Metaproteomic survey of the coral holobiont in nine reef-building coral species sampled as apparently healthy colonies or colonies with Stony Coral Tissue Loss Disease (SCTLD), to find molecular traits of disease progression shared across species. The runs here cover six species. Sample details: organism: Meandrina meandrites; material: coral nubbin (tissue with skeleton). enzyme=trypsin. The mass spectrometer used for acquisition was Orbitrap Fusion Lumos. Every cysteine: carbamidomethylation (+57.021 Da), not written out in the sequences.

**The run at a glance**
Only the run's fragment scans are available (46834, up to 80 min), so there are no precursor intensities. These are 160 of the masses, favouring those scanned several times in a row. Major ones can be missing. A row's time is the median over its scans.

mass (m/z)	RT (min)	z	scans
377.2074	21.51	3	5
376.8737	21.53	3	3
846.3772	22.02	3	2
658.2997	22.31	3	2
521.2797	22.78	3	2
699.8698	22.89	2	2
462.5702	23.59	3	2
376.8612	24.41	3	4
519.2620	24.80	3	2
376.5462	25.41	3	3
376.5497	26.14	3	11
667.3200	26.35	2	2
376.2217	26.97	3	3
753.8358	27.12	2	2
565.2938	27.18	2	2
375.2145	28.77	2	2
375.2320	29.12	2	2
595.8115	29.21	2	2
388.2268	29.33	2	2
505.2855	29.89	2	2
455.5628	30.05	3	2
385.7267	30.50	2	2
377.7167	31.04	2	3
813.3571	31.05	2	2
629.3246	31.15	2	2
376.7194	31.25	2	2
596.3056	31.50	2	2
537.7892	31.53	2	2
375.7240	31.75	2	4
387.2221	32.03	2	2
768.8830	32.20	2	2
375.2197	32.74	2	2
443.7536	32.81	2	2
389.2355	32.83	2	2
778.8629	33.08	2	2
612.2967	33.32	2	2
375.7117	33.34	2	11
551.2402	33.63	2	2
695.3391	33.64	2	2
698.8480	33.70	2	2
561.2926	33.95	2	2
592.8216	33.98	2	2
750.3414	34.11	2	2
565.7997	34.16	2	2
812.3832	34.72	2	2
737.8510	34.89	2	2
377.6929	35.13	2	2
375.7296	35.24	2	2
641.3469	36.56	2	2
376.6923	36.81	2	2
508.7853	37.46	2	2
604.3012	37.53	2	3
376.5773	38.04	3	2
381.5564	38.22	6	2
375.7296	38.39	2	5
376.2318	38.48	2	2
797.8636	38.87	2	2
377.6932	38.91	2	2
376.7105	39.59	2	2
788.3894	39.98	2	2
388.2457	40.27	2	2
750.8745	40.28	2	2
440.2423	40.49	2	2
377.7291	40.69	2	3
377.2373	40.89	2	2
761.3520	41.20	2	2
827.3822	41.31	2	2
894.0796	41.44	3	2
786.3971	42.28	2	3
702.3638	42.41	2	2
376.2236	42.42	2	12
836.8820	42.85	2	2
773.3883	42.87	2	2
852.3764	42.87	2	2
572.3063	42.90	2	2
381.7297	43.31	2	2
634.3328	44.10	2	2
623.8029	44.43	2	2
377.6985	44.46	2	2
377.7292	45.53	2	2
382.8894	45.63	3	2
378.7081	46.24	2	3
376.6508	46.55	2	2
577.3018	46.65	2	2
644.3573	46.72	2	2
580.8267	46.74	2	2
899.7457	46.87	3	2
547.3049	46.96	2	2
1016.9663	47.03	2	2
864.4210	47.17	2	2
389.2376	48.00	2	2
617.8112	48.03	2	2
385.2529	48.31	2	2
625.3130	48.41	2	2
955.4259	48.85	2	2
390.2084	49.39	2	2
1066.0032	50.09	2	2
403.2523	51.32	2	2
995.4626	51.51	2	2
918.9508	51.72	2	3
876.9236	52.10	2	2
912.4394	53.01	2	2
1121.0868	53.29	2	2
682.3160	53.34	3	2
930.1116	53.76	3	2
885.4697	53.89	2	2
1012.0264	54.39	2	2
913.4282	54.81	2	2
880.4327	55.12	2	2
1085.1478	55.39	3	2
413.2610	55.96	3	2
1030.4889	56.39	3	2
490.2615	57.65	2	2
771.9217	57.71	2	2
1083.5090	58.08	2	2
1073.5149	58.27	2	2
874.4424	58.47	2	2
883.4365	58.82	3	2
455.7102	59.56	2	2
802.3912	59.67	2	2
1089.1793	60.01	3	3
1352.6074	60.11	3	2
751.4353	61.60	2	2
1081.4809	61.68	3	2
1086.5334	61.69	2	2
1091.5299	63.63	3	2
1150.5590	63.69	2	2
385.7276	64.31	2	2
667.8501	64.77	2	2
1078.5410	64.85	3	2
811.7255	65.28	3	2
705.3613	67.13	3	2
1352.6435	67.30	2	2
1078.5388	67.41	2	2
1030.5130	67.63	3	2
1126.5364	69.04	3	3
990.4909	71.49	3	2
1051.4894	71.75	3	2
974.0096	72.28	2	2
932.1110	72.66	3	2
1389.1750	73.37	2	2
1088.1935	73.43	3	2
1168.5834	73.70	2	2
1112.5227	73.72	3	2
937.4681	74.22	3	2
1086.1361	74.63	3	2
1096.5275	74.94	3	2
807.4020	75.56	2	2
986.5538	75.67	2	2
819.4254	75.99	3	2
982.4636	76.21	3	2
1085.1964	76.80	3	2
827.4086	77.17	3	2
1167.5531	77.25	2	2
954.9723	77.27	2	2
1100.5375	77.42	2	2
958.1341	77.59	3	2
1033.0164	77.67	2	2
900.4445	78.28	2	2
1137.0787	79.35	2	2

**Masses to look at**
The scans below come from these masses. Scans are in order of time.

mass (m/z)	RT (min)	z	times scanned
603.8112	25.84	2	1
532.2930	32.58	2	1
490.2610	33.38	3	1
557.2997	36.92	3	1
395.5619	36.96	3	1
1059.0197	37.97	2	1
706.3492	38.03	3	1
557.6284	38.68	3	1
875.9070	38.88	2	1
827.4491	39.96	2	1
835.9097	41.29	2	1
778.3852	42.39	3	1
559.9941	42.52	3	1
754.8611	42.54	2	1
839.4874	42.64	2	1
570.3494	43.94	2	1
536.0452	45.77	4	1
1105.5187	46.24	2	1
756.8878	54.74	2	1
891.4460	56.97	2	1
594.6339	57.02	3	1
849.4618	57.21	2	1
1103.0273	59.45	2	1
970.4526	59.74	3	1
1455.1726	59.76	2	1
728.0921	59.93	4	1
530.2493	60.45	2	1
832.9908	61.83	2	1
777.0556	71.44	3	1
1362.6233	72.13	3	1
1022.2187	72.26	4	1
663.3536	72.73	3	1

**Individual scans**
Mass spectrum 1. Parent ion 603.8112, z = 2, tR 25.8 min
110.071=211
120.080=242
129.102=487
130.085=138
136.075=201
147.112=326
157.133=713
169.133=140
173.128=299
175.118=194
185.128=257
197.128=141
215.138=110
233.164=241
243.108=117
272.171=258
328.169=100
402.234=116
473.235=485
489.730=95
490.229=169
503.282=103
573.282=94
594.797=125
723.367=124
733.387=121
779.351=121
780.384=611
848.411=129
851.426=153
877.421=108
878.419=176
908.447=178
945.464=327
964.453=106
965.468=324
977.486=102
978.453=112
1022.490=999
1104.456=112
Annotated peaks:
* 147.112 = y1
* 402.234 = y4
* 503.282 = y5
* 723.367 = y7
* 780.384 = y8
* 851.426 = y9
* 908.447 = y10
* 965.468 = y11
* 1022.490 = y12
* 185.128 = b2
* 129.102 = y1-H2O
* 130.085 = y1-NH3
* 157.133 = a2
* 243.108 = int. GGGA
* 136.075 = imm Y
Candidate sequences:
* ALGGGAGGYTTGPK (prob. 99%)

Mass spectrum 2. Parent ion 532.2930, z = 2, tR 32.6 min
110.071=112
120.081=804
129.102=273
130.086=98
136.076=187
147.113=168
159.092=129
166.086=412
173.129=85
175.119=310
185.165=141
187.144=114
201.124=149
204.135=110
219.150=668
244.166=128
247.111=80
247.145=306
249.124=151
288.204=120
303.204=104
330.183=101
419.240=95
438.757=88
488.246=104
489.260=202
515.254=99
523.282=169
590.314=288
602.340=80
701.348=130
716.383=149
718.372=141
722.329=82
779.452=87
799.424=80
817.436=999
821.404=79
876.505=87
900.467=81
Annotated peaks:
* 147.113 = y1
* 204.135 = y2
* 303.204 = y3
* 590.314 = y6
* 718.372 = y7
* 817.436 = y8
* 247.145 = b2
* 129.102 = y1-H2O
* 130.086 = y1-NH3
* 701.348 = y7-NH3
* 799.424 = y8-H2O
* 219.150 = a2
* 523.282 = prec-H2O++
* 120.081 = imm F
Candidate sequences:
* FVVQTADVGK (prob. 99%)

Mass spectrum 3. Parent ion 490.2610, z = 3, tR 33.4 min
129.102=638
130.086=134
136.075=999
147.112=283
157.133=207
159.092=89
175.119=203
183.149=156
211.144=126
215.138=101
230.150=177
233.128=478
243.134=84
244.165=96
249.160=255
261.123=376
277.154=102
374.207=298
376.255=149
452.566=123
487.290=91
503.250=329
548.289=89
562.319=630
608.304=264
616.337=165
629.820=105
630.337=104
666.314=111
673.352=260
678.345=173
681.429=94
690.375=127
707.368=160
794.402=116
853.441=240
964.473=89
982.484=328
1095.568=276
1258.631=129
Annotated peaks:
* 147.112 = y1
* 376.255 = y3
* 562.319 = y5
* 690.375 = y6
* 853.441 = y7
* 982.484 = y8
* 1095.568 = y9
* 548.289 = y9++
* 1258.631 = y10
* 629.820 = y10++
* 678.345 = y11++
* 452.566 = y11+++
* 211.144 = b2
* 374.207 = b3
* 487.290 = b4
* 616.337 = b5
* 964.473 = b8
* 129.102 = y1-H2O
* 130.086 = y1-NH3
* 673.352 = y6-NH3
* 183.149 = a2
* 215.138 = int. IE-CO
* 230.150 = int. TK
* 233.128 = int. PY-CO
* 243.134 = int. IE
* 249.160 = int. YI-CO
* 261.123 = int. PY
* 277.154 = int. YI
* 503.250 = int. PYIE
* 666.314 = int. PYIEY
* 136.075 = imm Y
Candidate sequences:
* LPYIEYQGETKK (prob. 99%)

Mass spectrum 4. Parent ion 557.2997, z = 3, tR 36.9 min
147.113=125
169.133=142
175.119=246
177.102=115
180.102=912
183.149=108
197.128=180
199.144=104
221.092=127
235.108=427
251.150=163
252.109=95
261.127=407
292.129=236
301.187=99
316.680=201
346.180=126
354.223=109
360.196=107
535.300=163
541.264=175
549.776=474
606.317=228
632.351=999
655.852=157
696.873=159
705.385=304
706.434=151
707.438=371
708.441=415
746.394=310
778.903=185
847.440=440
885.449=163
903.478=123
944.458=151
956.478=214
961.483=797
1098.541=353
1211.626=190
Annotated peaks:
* 175.119 = y1
* 535.300 = y4
* 632.351 = y5
* 316.680 = y5++
* 746.394 = y6
* 847.440 = y7
* 961.483 = y8
* 1098.541 = y9
* 549.776 = y9++
* 1211.626 = y10
* 606.317 = y10++
* 655.852 = y11++
* 705.385 = y12++
* 778.903 = y13++
* 261.127 = b2
* 360.196 = b3
* 944.458 = y8-NH3
* 541.264 = y9-NH3++
* 696.873 = y12-NH3++
* 197.128 = b2-CH4SO
* 199.144 = int. VV
* 251.150 = int. LH
* 252.109 = int. HN
* 346.180 = int. M[Oxidation]VV
Candidate sequences:
* LM[Oxidation]VVLHNTNPNFVR (prob. 99%)

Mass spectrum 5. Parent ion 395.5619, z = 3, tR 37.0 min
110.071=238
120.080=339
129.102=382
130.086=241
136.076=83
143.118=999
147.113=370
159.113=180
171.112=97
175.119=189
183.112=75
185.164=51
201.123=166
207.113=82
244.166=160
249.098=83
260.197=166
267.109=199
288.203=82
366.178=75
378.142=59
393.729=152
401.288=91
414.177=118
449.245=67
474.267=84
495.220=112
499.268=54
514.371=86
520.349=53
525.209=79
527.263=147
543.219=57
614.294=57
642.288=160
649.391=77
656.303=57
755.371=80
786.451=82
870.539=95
Annotated peaks:
* 147.113 = y1
* 260.197 = y2
* 520.349 = y4
* 649.391 = y5
* 786.451 = y6
* 393.729 = y6++
* 171.112 = b2
* 129.102 = y1-H2O
* 130.086 = y1-NH3
* 449.245 = y7-H2O++
* 499.268 = y8-NH3++
* 143.118 = a2
* 249.098 = int. EH-H2O
* 267.109 = int. EH
* 366.178 = int. VEH
* 414.177 = int. HEF
* 495.220 = int. VEHE
* 527.263 = int. HEFI
* 543.219 = int. EHEF
* 110.071 = imm H
* 120.080 = imm F
Candidate sequences:
* GIVEHEFIIK (prob. 99%)

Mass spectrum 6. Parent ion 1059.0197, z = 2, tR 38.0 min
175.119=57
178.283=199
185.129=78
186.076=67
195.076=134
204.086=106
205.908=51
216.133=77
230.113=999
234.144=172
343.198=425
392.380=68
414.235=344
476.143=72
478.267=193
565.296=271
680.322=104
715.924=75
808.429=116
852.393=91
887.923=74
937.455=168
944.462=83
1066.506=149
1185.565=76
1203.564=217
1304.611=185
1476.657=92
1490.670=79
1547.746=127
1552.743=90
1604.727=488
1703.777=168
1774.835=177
Annotated peaks:
* 234.144 = y2
* 478.267 = y4
* 565.296 = y5
* 680.322 = y6
* 808.429 = y7
* 937.455 = y8
* 1066.506 = y9
* 1203.564 = y10
* 1304.611 = y11
* 1490.670 = y12
* 1604.727 = y14
* 1703.777 = y15
* 852.393 = y15++
* 1774.835 = y16
* 887.923 = y16++
* 944.462 = y17++
* 230.113 = b2
* 343.198 = b3
* 414.235 = b4
* 1552.743 = b14
* 216.133 = y2-H2O
* 1185.565 = y10-H2O
* 185.129 = int. IA
Candidate sequences:
* TQIAVGGWTHEEKDSPFSK (prob. 99%)

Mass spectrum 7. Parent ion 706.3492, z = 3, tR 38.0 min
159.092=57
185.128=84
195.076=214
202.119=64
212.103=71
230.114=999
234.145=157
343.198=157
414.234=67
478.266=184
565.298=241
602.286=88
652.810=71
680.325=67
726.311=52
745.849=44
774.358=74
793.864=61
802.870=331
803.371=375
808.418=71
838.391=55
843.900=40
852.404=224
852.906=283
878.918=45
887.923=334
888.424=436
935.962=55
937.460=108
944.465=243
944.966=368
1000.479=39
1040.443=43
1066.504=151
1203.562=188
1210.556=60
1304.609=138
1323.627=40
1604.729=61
Same neutral mass as scan 6, at another charge and at about the same time. Recurring here: that scan's y8, y9, y10, y11, y14, y15++, y16++ and y17++.
Annotated peaks:
* 234.145 = y2
* 478.266 = y4
* 565.298 = y5
* 680.325 = y6
* 808.418 = y7
* 937.460 = y8
* 1066.504 = y9
* 1203.562 = y10
* 602.286 = y10++
* 1304.609 = y11
* 652.810 = y11++
* 745.849 = y12++
* 774.358 = y13++
* 1604.729 = y14
* 802.870 = y14++
* 852.404 = y15++
* 887.923 = y16++
* 944.465 = y17++
* 230.114 = b2
* 343.198 = b3
* 414.234 = b4
* 793.864 = y14-H2O++
* 878.918 = y16-H2O++
* 212.103 = b2-H2O
* 202.119 = a2
* 185.128 = int. IA
* 159.092 = imm W
* 803.371 = y14++ iso1
* 852.906 = y15++ iso1
* 888.424 = y16++ iso1
* 944.966 = y17++ iso1
Candidate sequences:
* TQIAVGGWTHEEKDSPFSK (prob. 99%)

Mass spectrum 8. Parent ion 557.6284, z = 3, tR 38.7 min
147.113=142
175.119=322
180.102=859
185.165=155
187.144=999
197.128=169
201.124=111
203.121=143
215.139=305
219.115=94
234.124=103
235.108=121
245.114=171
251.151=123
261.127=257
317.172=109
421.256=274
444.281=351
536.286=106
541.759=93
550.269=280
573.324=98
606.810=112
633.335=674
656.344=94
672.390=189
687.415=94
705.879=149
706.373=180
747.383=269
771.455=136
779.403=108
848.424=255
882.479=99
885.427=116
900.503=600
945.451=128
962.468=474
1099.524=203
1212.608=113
Compared with scan 4, the neutral mass is about 0.99 Da heavier. The peaks in common include scan 4's b2 and y1. Moved by the same mass, divided by the ion's charge: scan 4's y4 to 536.286, y5 to 633.335, y5++ to 317.172, y6 to 747.383, y7 to 848.424.
Annotated peaks:
* 175.119 = y1
* 421.256 = y3
* 536.286 = y4
* 633.335 = y5
* 317.172 = y5++
* 747.383 = y6
* 848.424 = y7
* 962.468 = y8
* 1099.524 = y9
* 550.269 = y9++
* 1212.608 = y10
* 606.810 = y10++
* 656.344 = y11++
* 705.879 = y12++
* 779.403 = y13++
* 261.127 = b2
* 945.451 = y8-NH3
* 541.759 = y9-NH3++
* 197.128 = b2-CH4SO
* 251.151 = int. LH
Candidate sequences:
* LM[Oxidation]VVLHNTNPN[Deamidated]FVR (prob. 99%)

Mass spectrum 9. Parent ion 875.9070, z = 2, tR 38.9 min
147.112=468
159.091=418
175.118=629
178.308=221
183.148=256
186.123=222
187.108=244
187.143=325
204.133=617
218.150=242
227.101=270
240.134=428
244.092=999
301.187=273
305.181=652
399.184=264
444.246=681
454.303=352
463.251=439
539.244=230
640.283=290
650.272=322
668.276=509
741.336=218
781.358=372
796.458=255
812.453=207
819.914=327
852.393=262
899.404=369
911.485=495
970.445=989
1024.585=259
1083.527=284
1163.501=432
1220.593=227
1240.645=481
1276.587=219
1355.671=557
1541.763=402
Annotated peaks:
* 147.112 = y1
* 204.133 = y2
* 305.181 = y3
* 463.251 = y5
* 741.336 = y7
* 899.404 = y9
* 970.445 = y10
* 1083.527 = y11
* 1220.593 = y12
* 244.092 = b2
* 668.276 = b5
* 781.358 = b6
* 852.393 = b7
* 186.123 = y2-H2O
* 187.108 = y2-NH3
* 650.272 = b5-H2O
* 640.283 = a5
* 159.091 = imm W
Candidate sequences:
* DQWTHIAGTYDSATGK (prob. 99%)

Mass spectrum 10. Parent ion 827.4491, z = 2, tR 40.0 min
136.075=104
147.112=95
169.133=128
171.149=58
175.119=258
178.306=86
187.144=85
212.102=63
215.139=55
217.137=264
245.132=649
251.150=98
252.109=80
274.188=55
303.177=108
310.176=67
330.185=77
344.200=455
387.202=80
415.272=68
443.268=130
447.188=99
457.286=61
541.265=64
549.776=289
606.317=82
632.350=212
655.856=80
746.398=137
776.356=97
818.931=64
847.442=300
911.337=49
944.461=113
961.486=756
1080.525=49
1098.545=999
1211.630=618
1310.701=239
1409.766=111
Against scan 4, this peptide measures about 15.99 Da lighter. Recurring here: that scan's y6, y7, y8, y9, y9++, y10, y10++ and y11++. Moved by the same mass: scan 4's b2 to 245.132, b3 to 344.200.
Annotated peaks:
* 175.119 = y1
* 274.188 = y2
* 632.350 = y5
* 746.398 = y6
* 847.442 = y7
* 961.486 = y8
* 1098.545 = y9
* 549.776 = y9++
* 1211.630 = y10
* 606.317 = y10++
* 1310.701 = y11
* 655.856 = y11++
* 1409.766 = y12
* 245.132 = b2
* 344.200 = b3
* 443.268 = b4
* 944.461 = y8-NH3
* 1080.525 = y9-H2O
* 541.265 = y9-NH3++
* 217.137 = a2
* 415.272 = a4
* 818.931 = prec-NH3++
* 212.102 = int. NP
* 251.150 = int. LH
* 252.109 = int. HN
* 330.185 = int. MVV
Candidate sequences:
* LMVVLHNTNPNFVR (prob. 99%)

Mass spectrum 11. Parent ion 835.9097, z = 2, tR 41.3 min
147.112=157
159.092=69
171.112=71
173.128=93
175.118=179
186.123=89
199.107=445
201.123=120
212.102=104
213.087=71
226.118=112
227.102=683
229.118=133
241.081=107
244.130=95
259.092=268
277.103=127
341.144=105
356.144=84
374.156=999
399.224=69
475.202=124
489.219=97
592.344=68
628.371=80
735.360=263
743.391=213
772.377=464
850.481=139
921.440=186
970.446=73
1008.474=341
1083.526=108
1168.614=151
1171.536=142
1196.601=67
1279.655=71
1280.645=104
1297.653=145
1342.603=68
Annotated peaks:
* 277.103 = y2
* 374.156 = y3
* 475.202 = y4
* 171.112 = b2
* 399.224 = b4
* 628.371 = b6
* 743.391 = b7
* 1083.526 = b10
* 1196.601 = b11
* 1297.653 = b12
* 259.092 = y2-H2O
* 356.144 = y3-H2O
* 1279.655 = b12-H2O
* 1280.645 = b12-NH3
* 1168.614 = a11
* 341.144 = int. PNE
Candidate sequences:
* LGIDKTDPNELTPEE (prob. 99%)

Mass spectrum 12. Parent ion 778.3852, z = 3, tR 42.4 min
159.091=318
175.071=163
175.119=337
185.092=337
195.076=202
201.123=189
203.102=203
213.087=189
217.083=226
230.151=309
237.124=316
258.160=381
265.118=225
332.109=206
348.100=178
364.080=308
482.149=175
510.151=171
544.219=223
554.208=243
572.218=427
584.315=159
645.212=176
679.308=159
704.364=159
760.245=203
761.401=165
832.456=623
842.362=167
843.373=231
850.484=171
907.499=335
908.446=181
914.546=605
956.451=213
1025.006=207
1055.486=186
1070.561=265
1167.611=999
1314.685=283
Annotated peaks:
* 850.484 = y7
* 907.499 = y8
* 1070.561 = y9
* 1167.611 = y10
* 584.315 = y10++
* 1314.685 = y11
* 832.456 = y7-H2O
* 213.087 = b2-H2O
* 203.102 = a2
* 332.109 = int. DSE
Candidate sequences:
* ETDSENITKFPYGPEHNIIK selected as M+1 (prob. 50%)
* ETDSEN[Deamidated]ITKFPYGPEHNIIK (prob. 40%)
Either deamidation, or the instrument picked a heavier isotope.

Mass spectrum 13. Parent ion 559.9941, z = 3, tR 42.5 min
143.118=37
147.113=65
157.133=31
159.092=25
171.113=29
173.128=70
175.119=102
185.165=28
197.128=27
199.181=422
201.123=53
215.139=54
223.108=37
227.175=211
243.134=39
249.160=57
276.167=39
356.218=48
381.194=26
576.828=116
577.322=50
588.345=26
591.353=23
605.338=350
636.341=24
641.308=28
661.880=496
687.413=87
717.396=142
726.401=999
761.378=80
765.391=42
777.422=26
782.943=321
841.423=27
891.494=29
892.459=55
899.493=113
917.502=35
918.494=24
Annotated peaks:
* 175.119 = y1
* 588.345 = y5
* 687.413 = y6
* 899.493 = y8
* 576.828 = y10++
* 605.338 = y11++
* 661.880 = y12++
* 726.401 = y13++
* 782.943 = y14++
* 227.175 = b2
* 356.218 = b3
* 717.396 = y13-H2O++
* 199.181 = a2
* 143.118 = int. LG-CO
* 171.113 = int. LG
* 215.139 = int. LE-CO
* 243.134 = int. LE
* 636.341 = int. PRPDVA
Candidate sequences:
* LLELGPRPDVATQIR (prob. 99%)

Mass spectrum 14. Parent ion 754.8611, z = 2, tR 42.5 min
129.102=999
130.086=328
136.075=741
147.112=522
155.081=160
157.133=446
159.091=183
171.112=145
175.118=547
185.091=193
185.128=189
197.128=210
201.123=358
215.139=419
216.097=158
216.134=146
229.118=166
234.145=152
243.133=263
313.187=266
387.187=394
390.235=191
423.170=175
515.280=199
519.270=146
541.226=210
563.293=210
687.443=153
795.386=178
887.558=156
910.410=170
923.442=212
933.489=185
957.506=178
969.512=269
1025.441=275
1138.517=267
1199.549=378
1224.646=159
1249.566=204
Annotated peaks:
* 147.112 = y1
* 390.235 = y4
* 519.270 = y5
* 795.386 = y7
* 910.410 = y8
* 1025.441 = y9
* 1138.517 = y10
* 243.133 = b2
* 129.102 = y1-H2O
* 130.086 = y1-NH3
* 1249.566 = y11-NH3
* 215.139 = a2
Candidate sequences:
* LEQLDDFEEGSVK (prob. 99%)

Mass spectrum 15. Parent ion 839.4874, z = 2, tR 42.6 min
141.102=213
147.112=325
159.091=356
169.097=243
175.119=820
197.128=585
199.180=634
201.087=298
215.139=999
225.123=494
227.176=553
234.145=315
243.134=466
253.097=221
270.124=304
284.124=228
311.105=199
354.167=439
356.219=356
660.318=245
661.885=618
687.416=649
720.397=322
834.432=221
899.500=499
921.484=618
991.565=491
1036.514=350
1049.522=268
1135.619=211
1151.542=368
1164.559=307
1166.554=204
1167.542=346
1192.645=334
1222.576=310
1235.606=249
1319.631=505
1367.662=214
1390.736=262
Same neutral mass as scan 13, at another charge and at about the same time. Shared peaks include that scan's b2, b3, y1, y6, y8 and y12++.
Annotated peaks:
* 175.119 = y1
* 687.416 = y6
* 899.500 = y8
* 661.885 = y12++
* 227.176 = b2
* 356.219 = b3
* 991.565 = b9
* 1135.619 = y10-NH3
* 1192.645 = y11-NH3
* 199.180 = a2
Candidate sequences:
* LLELGPRPDVATQIR (prob. 90%)

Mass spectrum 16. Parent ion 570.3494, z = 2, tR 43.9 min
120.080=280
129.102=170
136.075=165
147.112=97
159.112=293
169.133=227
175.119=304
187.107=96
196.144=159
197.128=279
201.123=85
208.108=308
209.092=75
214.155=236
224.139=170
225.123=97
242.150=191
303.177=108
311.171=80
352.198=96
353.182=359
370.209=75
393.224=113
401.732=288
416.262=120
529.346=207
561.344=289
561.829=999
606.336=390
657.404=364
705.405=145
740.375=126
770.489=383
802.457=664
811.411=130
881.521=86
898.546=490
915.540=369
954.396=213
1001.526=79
Annotated peaks:
* 175.119 = y1
* 303.177 = y2
* 416.262 = y3
* 529.346 = y4
* 657.404 = y5
* 770.489 = y6
* 898.546 = y7
* 242.150 = b2
* 370.209 = b3
* 881.521 = y7-NH3
* 224.139 = b2-H2O
* 225.123 = b2-NH3
* 352.198 = b3-H2O
* 353.182 = b3-NH3
* 214.155 = a2
* 561.344 = prec-H2O++
Candidate sequences:
* QLQIQLLQR (prob. 99%)

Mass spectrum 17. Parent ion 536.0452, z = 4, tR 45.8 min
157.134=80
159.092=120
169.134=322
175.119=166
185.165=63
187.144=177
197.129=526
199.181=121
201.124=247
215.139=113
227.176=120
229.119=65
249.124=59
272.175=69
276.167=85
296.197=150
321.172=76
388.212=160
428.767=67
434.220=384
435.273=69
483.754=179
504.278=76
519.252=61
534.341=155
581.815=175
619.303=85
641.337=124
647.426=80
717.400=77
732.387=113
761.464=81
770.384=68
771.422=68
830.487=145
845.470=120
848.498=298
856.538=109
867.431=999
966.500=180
Annotated peaks:
* 175.119 = y1
* 276.167 = y2
* 504.278 = y4
* 641.337 = y5
* 321.172 = y5++
* 770.384 = y6
* 867.431 = y7
* 434.220 = y7++
* 966.500 = y8
* 483.754 = y8++
* 581.815 = y10++
* 388.212 = y10+++
* 435.273 = b4
* 534.341 = b5
* 647.426 = b6
* 761.464 = b7
* 848.498 = b8
* 830.487 = b8-H2O
* 157.134 = a2
* 169.134 = int. PV-CO
* 197.129 = int. PV
* 201.124 = int. VE-CO
* 229.119 = int. VE
* 296.197 = int. PVV
Candidate sequences:
* LALHVLNSMPVVPEHVETR (prob. 99%)

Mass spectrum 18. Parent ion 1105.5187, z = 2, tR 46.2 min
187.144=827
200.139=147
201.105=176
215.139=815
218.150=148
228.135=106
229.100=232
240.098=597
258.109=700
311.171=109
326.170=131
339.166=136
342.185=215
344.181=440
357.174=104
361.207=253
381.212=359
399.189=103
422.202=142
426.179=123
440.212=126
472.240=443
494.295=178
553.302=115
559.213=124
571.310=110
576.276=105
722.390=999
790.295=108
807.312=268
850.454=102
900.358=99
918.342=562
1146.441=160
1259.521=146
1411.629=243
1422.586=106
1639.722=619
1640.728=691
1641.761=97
Annotated peaks:
* 218.150 = y2
* 381.212 = y3
* 494.295 = y4
* 722.390 = y6
* 850.454 = y7
* 1411.629 = y13
* 1639.722 = y15
* 215.139 = b2
* 344.181 = b3
* 472.240 = b4
* 571.310 = b5
* 200.139 = y2-H2O
* 326.170 = b3-H2O
* 553.302 = b5-H2O
* 187.144 = a2
* 201.105 = int. PM-CO
* 228.135 = int. QV
* 229.100 = int. PM
* 240.098 = int. EQ-H2O
* 258.109 = int. EQ
* 339.166 = int. EQV-H2O
* 342.185 = int. PML
* 357.174 = int. EQV
* 1640.728 = y15 iso1
Candidate sequences:
* TIEQVPMGGTDCAQPMLYAK (prob. 99%)

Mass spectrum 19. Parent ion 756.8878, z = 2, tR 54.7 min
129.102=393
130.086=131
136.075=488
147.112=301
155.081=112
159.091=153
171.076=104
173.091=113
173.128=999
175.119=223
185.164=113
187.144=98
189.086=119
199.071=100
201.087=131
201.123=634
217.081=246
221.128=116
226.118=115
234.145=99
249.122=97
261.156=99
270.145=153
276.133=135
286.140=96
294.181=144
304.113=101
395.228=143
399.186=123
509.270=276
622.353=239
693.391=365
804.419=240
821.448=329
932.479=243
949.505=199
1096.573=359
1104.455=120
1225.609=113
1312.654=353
Annotated peaks:
* 147.112 = y1
* 294.181 = y2
* 395.228 = y3
* 509.270 = y4
* 622.353 = y5
* 693.391 = y6
* 821.448 = y7
* 949.505 = y8
* 1096.573 = y9
* 1225.609 = y10
* 1312.654 = y11
* 201.123 = b2
* 129.102 = y1-H2O
* 130.086 = y1-NH3
* 804.419 = y7-NH3
* 932.479 = y8-NH3
* 270.145 = b3-H2O
* 399.186 = b4-H2O
* 173.128 = a2
* 189.086 = int. SE-CO
* 199.071 = int. SE-H2O
* 217.081 = int. SE
* 221.128 = int. TF-CO
* 249.122 = int. TF
* 276.133 = int. FQ
Candidate sequences:
* SLSEFQQALNTFK (prob. 99%)

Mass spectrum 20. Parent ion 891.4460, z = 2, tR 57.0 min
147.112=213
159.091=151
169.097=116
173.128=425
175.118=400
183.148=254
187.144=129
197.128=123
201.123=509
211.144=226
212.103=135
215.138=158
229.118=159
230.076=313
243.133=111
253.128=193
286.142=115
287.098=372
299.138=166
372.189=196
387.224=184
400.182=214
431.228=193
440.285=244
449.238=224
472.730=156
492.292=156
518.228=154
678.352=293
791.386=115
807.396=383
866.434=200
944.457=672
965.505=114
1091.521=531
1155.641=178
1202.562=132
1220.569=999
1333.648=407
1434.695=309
Annotated peaks:
* 175.118 = y1
* 492.292 = y4
* 678.352 = y6
* 807.396 = y7
* 944.457 = y8
* 472.730 = y8++
* 1091.521 = y9
* 1220.569 = y10
* 1333.648 = y11
* 1434.695 = y12
* 791.386 = y13++
* 201.123 = b2
* 449.238 = b4
* 1202.562 = y10-H2O
* 431.228 = b4-H2O
* 173.128 = a2
* 187.144 = int. TI-CO
* 197.128 = int. TI-H2O
* 215.138 = int. TI
* 229.118 = int. EV
* 243.133 = int. IE
Candidate sequences:
* SLFTIEFHEGEVAFR (prob. 99%)

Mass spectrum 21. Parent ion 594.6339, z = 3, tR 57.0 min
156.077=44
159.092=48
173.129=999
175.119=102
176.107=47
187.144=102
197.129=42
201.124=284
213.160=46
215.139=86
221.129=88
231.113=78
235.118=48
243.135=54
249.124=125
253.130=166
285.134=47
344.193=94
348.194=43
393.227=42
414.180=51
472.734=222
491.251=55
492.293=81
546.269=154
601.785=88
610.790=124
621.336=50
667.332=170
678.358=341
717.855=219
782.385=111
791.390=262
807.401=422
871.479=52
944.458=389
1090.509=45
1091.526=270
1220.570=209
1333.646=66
The same neutral mass as scan 20, in a different charge state and at about the same time. Shared peaks include that scan's y6, y7, y8, y8++, y9, y10, y11 and y13++.
Annotated peaks:
* 175.119 = y1
* 393.227 = y3
* 492.293 = y4
* 621.336 = y5
* 678.358 = y6
* 807.401 = y7
* 944.458 = y8
* 472.734 = y8++
* 1091.526 = y9
* 546.269 = y9++
* 1220.570 = y10
* 610.790 = y10++
* 1333.646 = y11
* 667.332 = y11++
* 717.855 = y12++
* 791.390 = y13++
* 201.124 = b2
* 348.194 = b3
* 601.785 = y10-H2O++
* 782.385 = y13-H2O++
* 173.129 = a2
* 187.144 = int. TI-CO
* 197.129 = int. TI-H2O
* 215.139 = int. TI
* 221.129 = int. FT-CO
* 231.113 = int. FT-H2O
* 243.135 = int. IE
* 249.124 = int. FT
* 285.134 = int. FH
* 414.180 = int. EFH
* 491.251 = int. FTIE
Candidate sequences:
* SLFTIEFHEGEVAFR (prob. 99%)

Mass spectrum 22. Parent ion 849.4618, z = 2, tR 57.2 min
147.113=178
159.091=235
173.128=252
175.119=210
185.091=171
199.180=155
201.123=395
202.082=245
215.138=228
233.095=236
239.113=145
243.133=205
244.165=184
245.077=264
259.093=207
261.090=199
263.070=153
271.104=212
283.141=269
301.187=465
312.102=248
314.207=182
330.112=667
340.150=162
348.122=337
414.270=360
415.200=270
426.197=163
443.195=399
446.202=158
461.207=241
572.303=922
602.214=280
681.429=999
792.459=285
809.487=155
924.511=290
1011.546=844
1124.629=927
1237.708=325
Annotated peaks:
* 147.113 = y1
* 244.165 = y2
* 301.187 = y3
* 414.270 = y4
* 681.429 = y7
* 809.487 = y8
* 924.511 = y9
* 1011.546 = y10
* 1124.629 = y11
* 1237.708 = y12
* 261.090 = b2
* 348.122 = b3
* 461.207 = b4
* 792.459 = y8-NH3
* 330.112 = b3-H2O
* 443.195 = b4-H2O
* 233.095 = a2
* 173.128 = int. SL-CO
* 201.123 = int. SL
* 283.141 = int. QPG
* 314.207 = int. SLI
Candidate sequences:
* EMSLILSDQPGLLGPK (prob. 99%)

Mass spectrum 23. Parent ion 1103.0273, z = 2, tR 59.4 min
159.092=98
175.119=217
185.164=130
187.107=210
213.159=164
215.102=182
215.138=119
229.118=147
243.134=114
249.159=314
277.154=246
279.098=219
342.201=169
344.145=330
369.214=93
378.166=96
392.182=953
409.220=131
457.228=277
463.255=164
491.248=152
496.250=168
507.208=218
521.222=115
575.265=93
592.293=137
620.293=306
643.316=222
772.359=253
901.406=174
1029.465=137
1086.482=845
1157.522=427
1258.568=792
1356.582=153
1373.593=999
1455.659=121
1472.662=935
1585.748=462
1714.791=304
Annotated peaks:
* 175.119 = y1
* 409.220 = y3
* 496.250 = y4
* 643.316 = y5
* 772.359 = y6
* 901.406 = y7
* 1029.465 = y8
* 1086.482 = y9
* 1157.522 = y10
* 1258.568 = y11
* 1373.593 = y12
* 1472.662 = y13
* 1585.748 = y14
* 1714.791 = y15
* 277.154 = b2
* 392.182 = b3
* 491.248 = b4
* 620.293 = b5
* 249.159 = a2
* 463.255 = a4
* 592.293 = a5
* 185.164 = int. IV-CO
* 187.107 = int. DV-CO
* 213.159 = int. IV
* 215.102 = int. DV
* 215.138 = int. EI-CO
* 229.118 = int. VE
* 243.134 = int. EI
* 279.098 = int. YD
* 342.201 = int. VEI
* 344.145 = int. DVE
* 378.166 = int. YDV
* 457.228 = int. DVEI
* 507.208 = int. YDVE
Candidate sequences:
* LYDVEIVDTAGQEEFSSFR (prob. 99%)

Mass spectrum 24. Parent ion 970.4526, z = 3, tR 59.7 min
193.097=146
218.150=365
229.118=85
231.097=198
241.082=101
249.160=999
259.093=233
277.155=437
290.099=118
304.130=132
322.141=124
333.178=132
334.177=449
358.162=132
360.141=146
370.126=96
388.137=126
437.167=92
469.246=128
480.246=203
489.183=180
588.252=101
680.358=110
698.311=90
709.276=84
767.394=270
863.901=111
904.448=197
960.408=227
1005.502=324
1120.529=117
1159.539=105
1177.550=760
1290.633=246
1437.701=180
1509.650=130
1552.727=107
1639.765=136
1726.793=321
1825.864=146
Annotated peaks:
* 218.150 = y2
* 333.178 = y3
* 480.246 = y4
* 680.358 = y6
* 767.394 = y7
* 904.448 = y8
* 1005.502 = y9
* 1120.529 = y10
* 1177.550 = y11
* 1290.633 = y12
* 1437.701 = y13
* 1552.727 = y14
* 1639.765 = y15
* 1726.793 = y16
* 863.901 = y16++
* 1825.864 = y17
* 277.155 = b2
* 334.177 = b3
* 1159.539 = y11-H2O
* 249.160 = a2
* 229.118 = int. EV
* 231.097 = int. TE
* 241.082 = int. EE-H2O
* 259.093 = int. EE
* 290.099 = int. SSD
* 304.130 = int. GYT-H2O
* 322.141 = int. GYT
* 358.162 = int. EEV
* 360.141 = int. TEE
* 370.126 = int. EEE-H2O
* 388.137 = int. EEE
* 437.167 = int. SSDF
* 489.183 = int. TEEE
Candidate sequences:
* YLGYTEEEVVSSDFIGDTHSSIFDAK (prob. 99%)

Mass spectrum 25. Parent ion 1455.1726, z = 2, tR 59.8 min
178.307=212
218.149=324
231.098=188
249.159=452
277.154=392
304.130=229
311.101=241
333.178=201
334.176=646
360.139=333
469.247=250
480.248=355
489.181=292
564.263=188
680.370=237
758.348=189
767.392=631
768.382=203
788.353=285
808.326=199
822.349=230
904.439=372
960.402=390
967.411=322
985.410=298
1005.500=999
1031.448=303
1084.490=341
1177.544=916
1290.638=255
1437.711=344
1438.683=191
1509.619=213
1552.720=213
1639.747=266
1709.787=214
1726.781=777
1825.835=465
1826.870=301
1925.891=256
Same neutral mass as scan 24, at another charge and at about the same time. The peaks in common include that scan's y9, y11, y12, y13, y14, y15, y16 and y17.
Annotated peaks:
* 218.149 = y2
* 333.178 = y3
* 480.248 = y4
* 680.370 = y6
* 767.392 = y7
* 904.439 = y8
* 1005.500 = y9
* 1177.544 = y11
* 1290.638 = y12
* 1437.711 = y13
* 1552.720 = y14
* 1639.747 = y15
* 1726.781 = y16
* 1825.835 = y17
* 277.154 = b2
* 334.176 = b3
* 985.410 = b8
* 1084.490 = b9
* 1709.787 = y16-NH3
* 967.411 = b8-H2O
* 249.159 = a2
* 231.098 = int. TE
* 360.139 = int. TEE
* 489.181 = int. TEEE
Candidate sequences:
* YLGYTEEEVVSSDFIGDTHSSIFDAK (prob. 99%)

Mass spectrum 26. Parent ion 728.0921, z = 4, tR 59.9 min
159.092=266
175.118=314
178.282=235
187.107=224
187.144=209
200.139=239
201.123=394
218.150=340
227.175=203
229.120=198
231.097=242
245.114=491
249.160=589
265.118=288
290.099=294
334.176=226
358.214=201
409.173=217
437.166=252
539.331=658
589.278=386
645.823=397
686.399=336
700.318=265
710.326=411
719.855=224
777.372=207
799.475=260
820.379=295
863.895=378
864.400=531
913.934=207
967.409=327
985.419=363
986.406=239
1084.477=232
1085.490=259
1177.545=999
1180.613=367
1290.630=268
Same neutral mass as scan 24, at another charge and at about the same time. The peaks in common include that scan's b3, y2, y11, y12 and y16++.
Annotated peaks:
* 218.150 = y2
* 1177.545 = y11
* 589.278 = y11++
* 1290.630 = y12
* 645.823 = y12++
* 820.379 = y15++
* 863.895 = y16++
* 334.176 = b3
* 985.419 = b8
* 1084.477 = b9
* 200.139 = y2-H2O
* 201.123 = y2-NH3
* 967.409 = b8-H2O
* 249.160 = a2
* 290.099 = int. SSD
* 437.166 = int. SSDF
* 864.400 = y16++ iso1
* 1085.490 = b9 iso1
Candidate sequences:
* YLGYTEEEVVSSDFIGDTHSSIFDAK (prob. 90%)

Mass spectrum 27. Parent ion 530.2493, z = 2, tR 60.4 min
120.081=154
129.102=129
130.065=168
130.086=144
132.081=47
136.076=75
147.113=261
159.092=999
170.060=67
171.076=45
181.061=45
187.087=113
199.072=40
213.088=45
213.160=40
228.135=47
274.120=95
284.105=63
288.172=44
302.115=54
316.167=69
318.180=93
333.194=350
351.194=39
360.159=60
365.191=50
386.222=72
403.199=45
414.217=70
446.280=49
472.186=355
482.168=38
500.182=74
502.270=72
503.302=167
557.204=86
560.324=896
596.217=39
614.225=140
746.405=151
Annotated peaks:
* 147.113 = y1
* 333.194 = y2
* 446.280 = y3
* 503.302 = y4
* 560.324 = y5
* 746.405 = y6
* 199.072 = b2
* 500.182 = b4
* 557.204 = b5
* 614.225 = b6
* 129.102 = y1-H2O
* 130.086 = y1-NH3
* 316.167 = y2-NH3
* 365.191 = y6-NH3++
* 181.061 = b2-H2O
* 482.168 = b4-H2O
* 596.217 = b6-H2O
* 171.076 = a2
* 472.186 = a4
* 228.135 = int. GGL
* 274.120 = int. DW-CO
* 302.115 = int. DW
* 414.217 = int. WGGL
* 159.092 = imm W
Candidate sequences:
* [Gln->pyro-Glu]-QSDWGGLWK (prob. 99%)

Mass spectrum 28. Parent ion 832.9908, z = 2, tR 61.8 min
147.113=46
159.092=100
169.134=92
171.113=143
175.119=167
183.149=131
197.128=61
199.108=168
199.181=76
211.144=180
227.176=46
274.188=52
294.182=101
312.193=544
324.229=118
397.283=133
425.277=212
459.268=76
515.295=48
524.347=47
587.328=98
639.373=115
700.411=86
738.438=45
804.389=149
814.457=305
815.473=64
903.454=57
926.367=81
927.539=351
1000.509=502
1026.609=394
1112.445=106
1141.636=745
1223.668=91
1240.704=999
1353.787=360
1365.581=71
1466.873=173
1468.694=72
Annotated peaks:
* 175.119 = y1
* 459.268 = y4
* 587.328 = y5
* 700.411 = y6
* 814.457 = y7
* 927.539 = y8
* 1026.609 = y9
* 1141.636 = y10
* 1240.704 = y11
* 1353.787 = y12
* 1466.873 = y13
* 199.108 = b2
* 312.193 = b3
* 425.277 = b4
* 524.347 = b5
* 639.373 = b6
* 738.438 = b7
* 1223.668 = y11-NH3
* 294.182 = b3-H2O
* 171.113 = a2
* 397.283 = a4
* 183.149 = int. PL-CO
* 199.181 = int. LI-CO
* 211.144 = int. PL
* 227.176 = int. LI
* 324.229 = int. PLI
Candidate sequences:
* TPLIVDVLNIQGVQR (prob. 99%)

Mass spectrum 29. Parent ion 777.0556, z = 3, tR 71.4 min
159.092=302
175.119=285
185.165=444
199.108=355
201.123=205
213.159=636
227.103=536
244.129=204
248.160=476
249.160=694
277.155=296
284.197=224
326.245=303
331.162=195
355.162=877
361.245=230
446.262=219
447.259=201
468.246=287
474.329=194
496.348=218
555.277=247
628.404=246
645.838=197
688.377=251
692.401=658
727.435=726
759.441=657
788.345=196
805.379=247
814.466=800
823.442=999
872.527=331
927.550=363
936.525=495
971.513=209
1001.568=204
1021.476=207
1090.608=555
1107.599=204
Annotated peaks:
* 248.160 = y2
* 361.245 = y3
* 474.329 = y4
* 692.401 = y6
* 823.442 = y7
* 936.525 = y8
* 645.838 = y11++
* 277.155 = b2
* 805.379 = b7
* 628.404 = y6-CH4SO
* 759.441 = y7-CH4SO
* 872.527 = y8-CH4SO
* 788.345 = b7-NH3
* 249.160 = a2
* 355.162 = int. PEQ
* 468.246 = int. PEQI
Candidate sequences:
* YLGNEEVFSPEQIMAM[Oxidation]LLTK (prob. 90%)

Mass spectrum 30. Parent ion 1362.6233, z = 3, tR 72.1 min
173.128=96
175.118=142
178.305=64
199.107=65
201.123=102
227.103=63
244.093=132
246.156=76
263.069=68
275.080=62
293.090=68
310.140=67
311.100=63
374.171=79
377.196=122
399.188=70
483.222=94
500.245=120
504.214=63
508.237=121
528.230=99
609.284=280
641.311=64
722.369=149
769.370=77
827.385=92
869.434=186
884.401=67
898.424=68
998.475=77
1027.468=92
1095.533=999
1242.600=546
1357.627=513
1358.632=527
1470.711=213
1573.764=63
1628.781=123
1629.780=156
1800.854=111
Annotated peaks:
* 175.118 = y1
* 246.156 = y2
* 377.196 = y3
* 508.237 = y4
* 609.284 = y5
* 722.369 = y6
* 869.434 = y7
* 998.475 = y8
* 1095.533 = y9
* 1242.600 = y10
* 1357.627 = y11
* 1470.711 = y12
* 1628.781 = y14
* 201.123 = b2
* 500.245 = b5
* 827.385 = b8
* 898.424 = b9
* 1027.468 = b10
* 483.222 = b5-NH3
* 173.128 = a2
* 199.107 = int. PT
* 227.103 = int. PE
* 244.093 = int. QD
* 263.069 = int. DM[Oxidation]
* 374.171 = int. FPE
* 399.188 = int. PTEA
* 504.214 = int. LQDM[Oxidation]
* 528.230 = int. PTEAE
* 641.311 = int. PTEAEL
* 1358.632 = y11 iso1
* 1629.780 = y14 iso1
Candidate sequences:
* SLGQNPTEAELQDM[Oxidation]INEVDADGNGTIDFPEFLTMMAR (prob. 99%)

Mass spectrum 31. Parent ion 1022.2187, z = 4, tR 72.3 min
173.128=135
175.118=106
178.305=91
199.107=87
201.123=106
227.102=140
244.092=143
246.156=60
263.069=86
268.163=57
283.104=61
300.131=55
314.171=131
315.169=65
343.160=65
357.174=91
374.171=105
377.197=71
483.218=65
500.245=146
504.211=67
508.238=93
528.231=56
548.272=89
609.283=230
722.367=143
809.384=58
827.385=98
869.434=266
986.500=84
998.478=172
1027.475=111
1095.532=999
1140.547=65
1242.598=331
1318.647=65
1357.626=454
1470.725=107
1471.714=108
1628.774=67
The same neutral mass as scan 30, at another charge and at about the same time. Shared peaks include scan 30's y6, y7, y8, y9, y10, y11, y12 and y14.
Annotated peaks:
* 175.118 = y1
* 246.156 = y2
* 377.197 = y3
* 508.238 = y4
* 609.283 = y5
* 722.367 = y6
* 869.434 = y7
* 998.478 = y8
* 1095.532 = y9
* 548.272 = y9++
* 1242.598 = y10
* 1357.626 = y11
* 1470.725 = y12
* 1628.774 = y14
* 201.123 = b2
* 500.245 = b5
* 827.385 = b8
* 1027.475 = b10
* 1140.547 = b11
* 483.218 = b5-NH3
* 809.384 = b8-H2O
* 173.128 = a2
* 199.107 = int. PT
* 227.102 = int. PE
* 244.092 = int. QD
* 263.069 = int. DM[Oxidation]
* 300.131 = int. GQN
* 314.171 = int. AEL
* 343.160 = int. NEV
* 357.174 = int. LQD
* 374.171 = int. FPE
* 504.211 = int. LQDM[Oxidation]
* 528.231 = int. PTEAE
Candidate sequences:
* SLGQNPTEAELQDM[Oxidation]INEVDADGNGTIDFPEFLTMMAR (prob. 99%)

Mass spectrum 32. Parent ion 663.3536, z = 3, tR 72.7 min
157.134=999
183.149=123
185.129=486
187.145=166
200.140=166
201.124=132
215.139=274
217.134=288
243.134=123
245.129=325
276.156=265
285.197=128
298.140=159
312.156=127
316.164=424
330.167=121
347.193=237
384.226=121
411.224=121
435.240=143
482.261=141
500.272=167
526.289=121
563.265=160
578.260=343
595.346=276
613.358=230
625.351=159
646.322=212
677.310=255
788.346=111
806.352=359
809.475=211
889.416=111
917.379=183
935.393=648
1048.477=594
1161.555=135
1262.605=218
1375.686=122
Annotated peaks:
* 276.156 = y2
* 347.193 = y3
* 563.265 = y5
* 677.310 = y6
* 806.352 = y7
* 935.393 = y8
* 1048.477 = y9
* 1161.555 = y10
* 1262.605 = y11
* 1375.686 = y12
* 185.129 = b2
* 500.272 = b5
* 613.358 = b6
* 330.167 = y3-NH3
* 788.346 = y7-H2O
* 917.379 = y8-H2O
* 482.261 = b5-H2O
* 595.346 = b6-H2O
* 809.475 = b8-H2O
* 157.134 = a2
* 187.145 = int. TI-CO
* 200.140 = int. AK
* 215.139 = int. TI
* 243.134 = int. IE
Candidate sequences:
* AIVDTIITIIEENSEAKE (prob. 99%)

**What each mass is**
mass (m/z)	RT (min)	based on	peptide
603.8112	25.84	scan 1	ALGGGAGGYTTGPK
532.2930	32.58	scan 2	FVVQTADVGK
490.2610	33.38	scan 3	LPYIEYQGETKK
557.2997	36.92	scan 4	LM[Oxidation]VVLHNTNPNFVR
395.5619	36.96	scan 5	GIVEHEFIIK
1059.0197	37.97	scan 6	TQIAVGGWTHEEKDSPFSK
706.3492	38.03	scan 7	TQIAVGGWTHEEKDSPFSK
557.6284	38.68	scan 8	LM[Oxidation]VVLHNTNPN[Deamidated]FVR
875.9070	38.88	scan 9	DQWTHIAGTYDSATGK
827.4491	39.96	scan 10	LMVVLHNTNPNFVR
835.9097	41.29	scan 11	LGIDKTDPNELTPEE
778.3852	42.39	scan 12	ETDSENITKFPYGPEHNIIK selected as M+1 (uncertain)
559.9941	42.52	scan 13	LLELGPRPDVATQIR
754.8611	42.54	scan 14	LEQLDDFEEGSVK
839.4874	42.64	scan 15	LLELGPRPDVATQIR
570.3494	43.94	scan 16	QLQIQLLQR
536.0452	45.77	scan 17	LALHVLNSMPVVPEHVETR
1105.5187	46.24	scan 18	TIEQVPMGGTDCAQPMLYAK
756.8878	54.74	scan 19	SLSEFQQALNTFK
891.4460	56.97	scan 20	SLFTIEFHEGEVAFR
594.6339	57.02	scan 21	SLFTIEFHEGEVAFR
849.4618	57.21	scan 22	EMSLILSDQPGLLGPK
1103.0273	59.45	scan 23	LYDVEIVDTAGQEEFSSFR
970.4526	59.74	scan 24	YLGYTEEEVVSSDFIGDTHSSIFDAK
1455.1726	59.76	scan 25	YLGYTEEEVVSSDFIGDTHSSIFDAK
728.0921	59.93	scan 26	YLGYTEEEVVSSDFIGDTHSSIFDAK
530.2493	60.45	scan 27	[Gln->pyro-Glu]-QSDWGGLWK
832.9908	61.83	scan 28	TPLIVDVLNIQGVQR
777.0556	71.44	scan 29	YLGNEEVFSPEQIMAM[Oxidation]LLTK
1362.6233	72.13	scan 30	SLGQNPTEAELQDM[Oxidation]INEVDADGNGTIDFPEFLTMMAR
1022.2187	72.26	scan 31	SLGQNPTEAELQDM[Oxidation]INEVDADGNGTIDFPEFLTMMAR
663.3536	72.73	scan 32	AIVDTIITIIEENSEAKE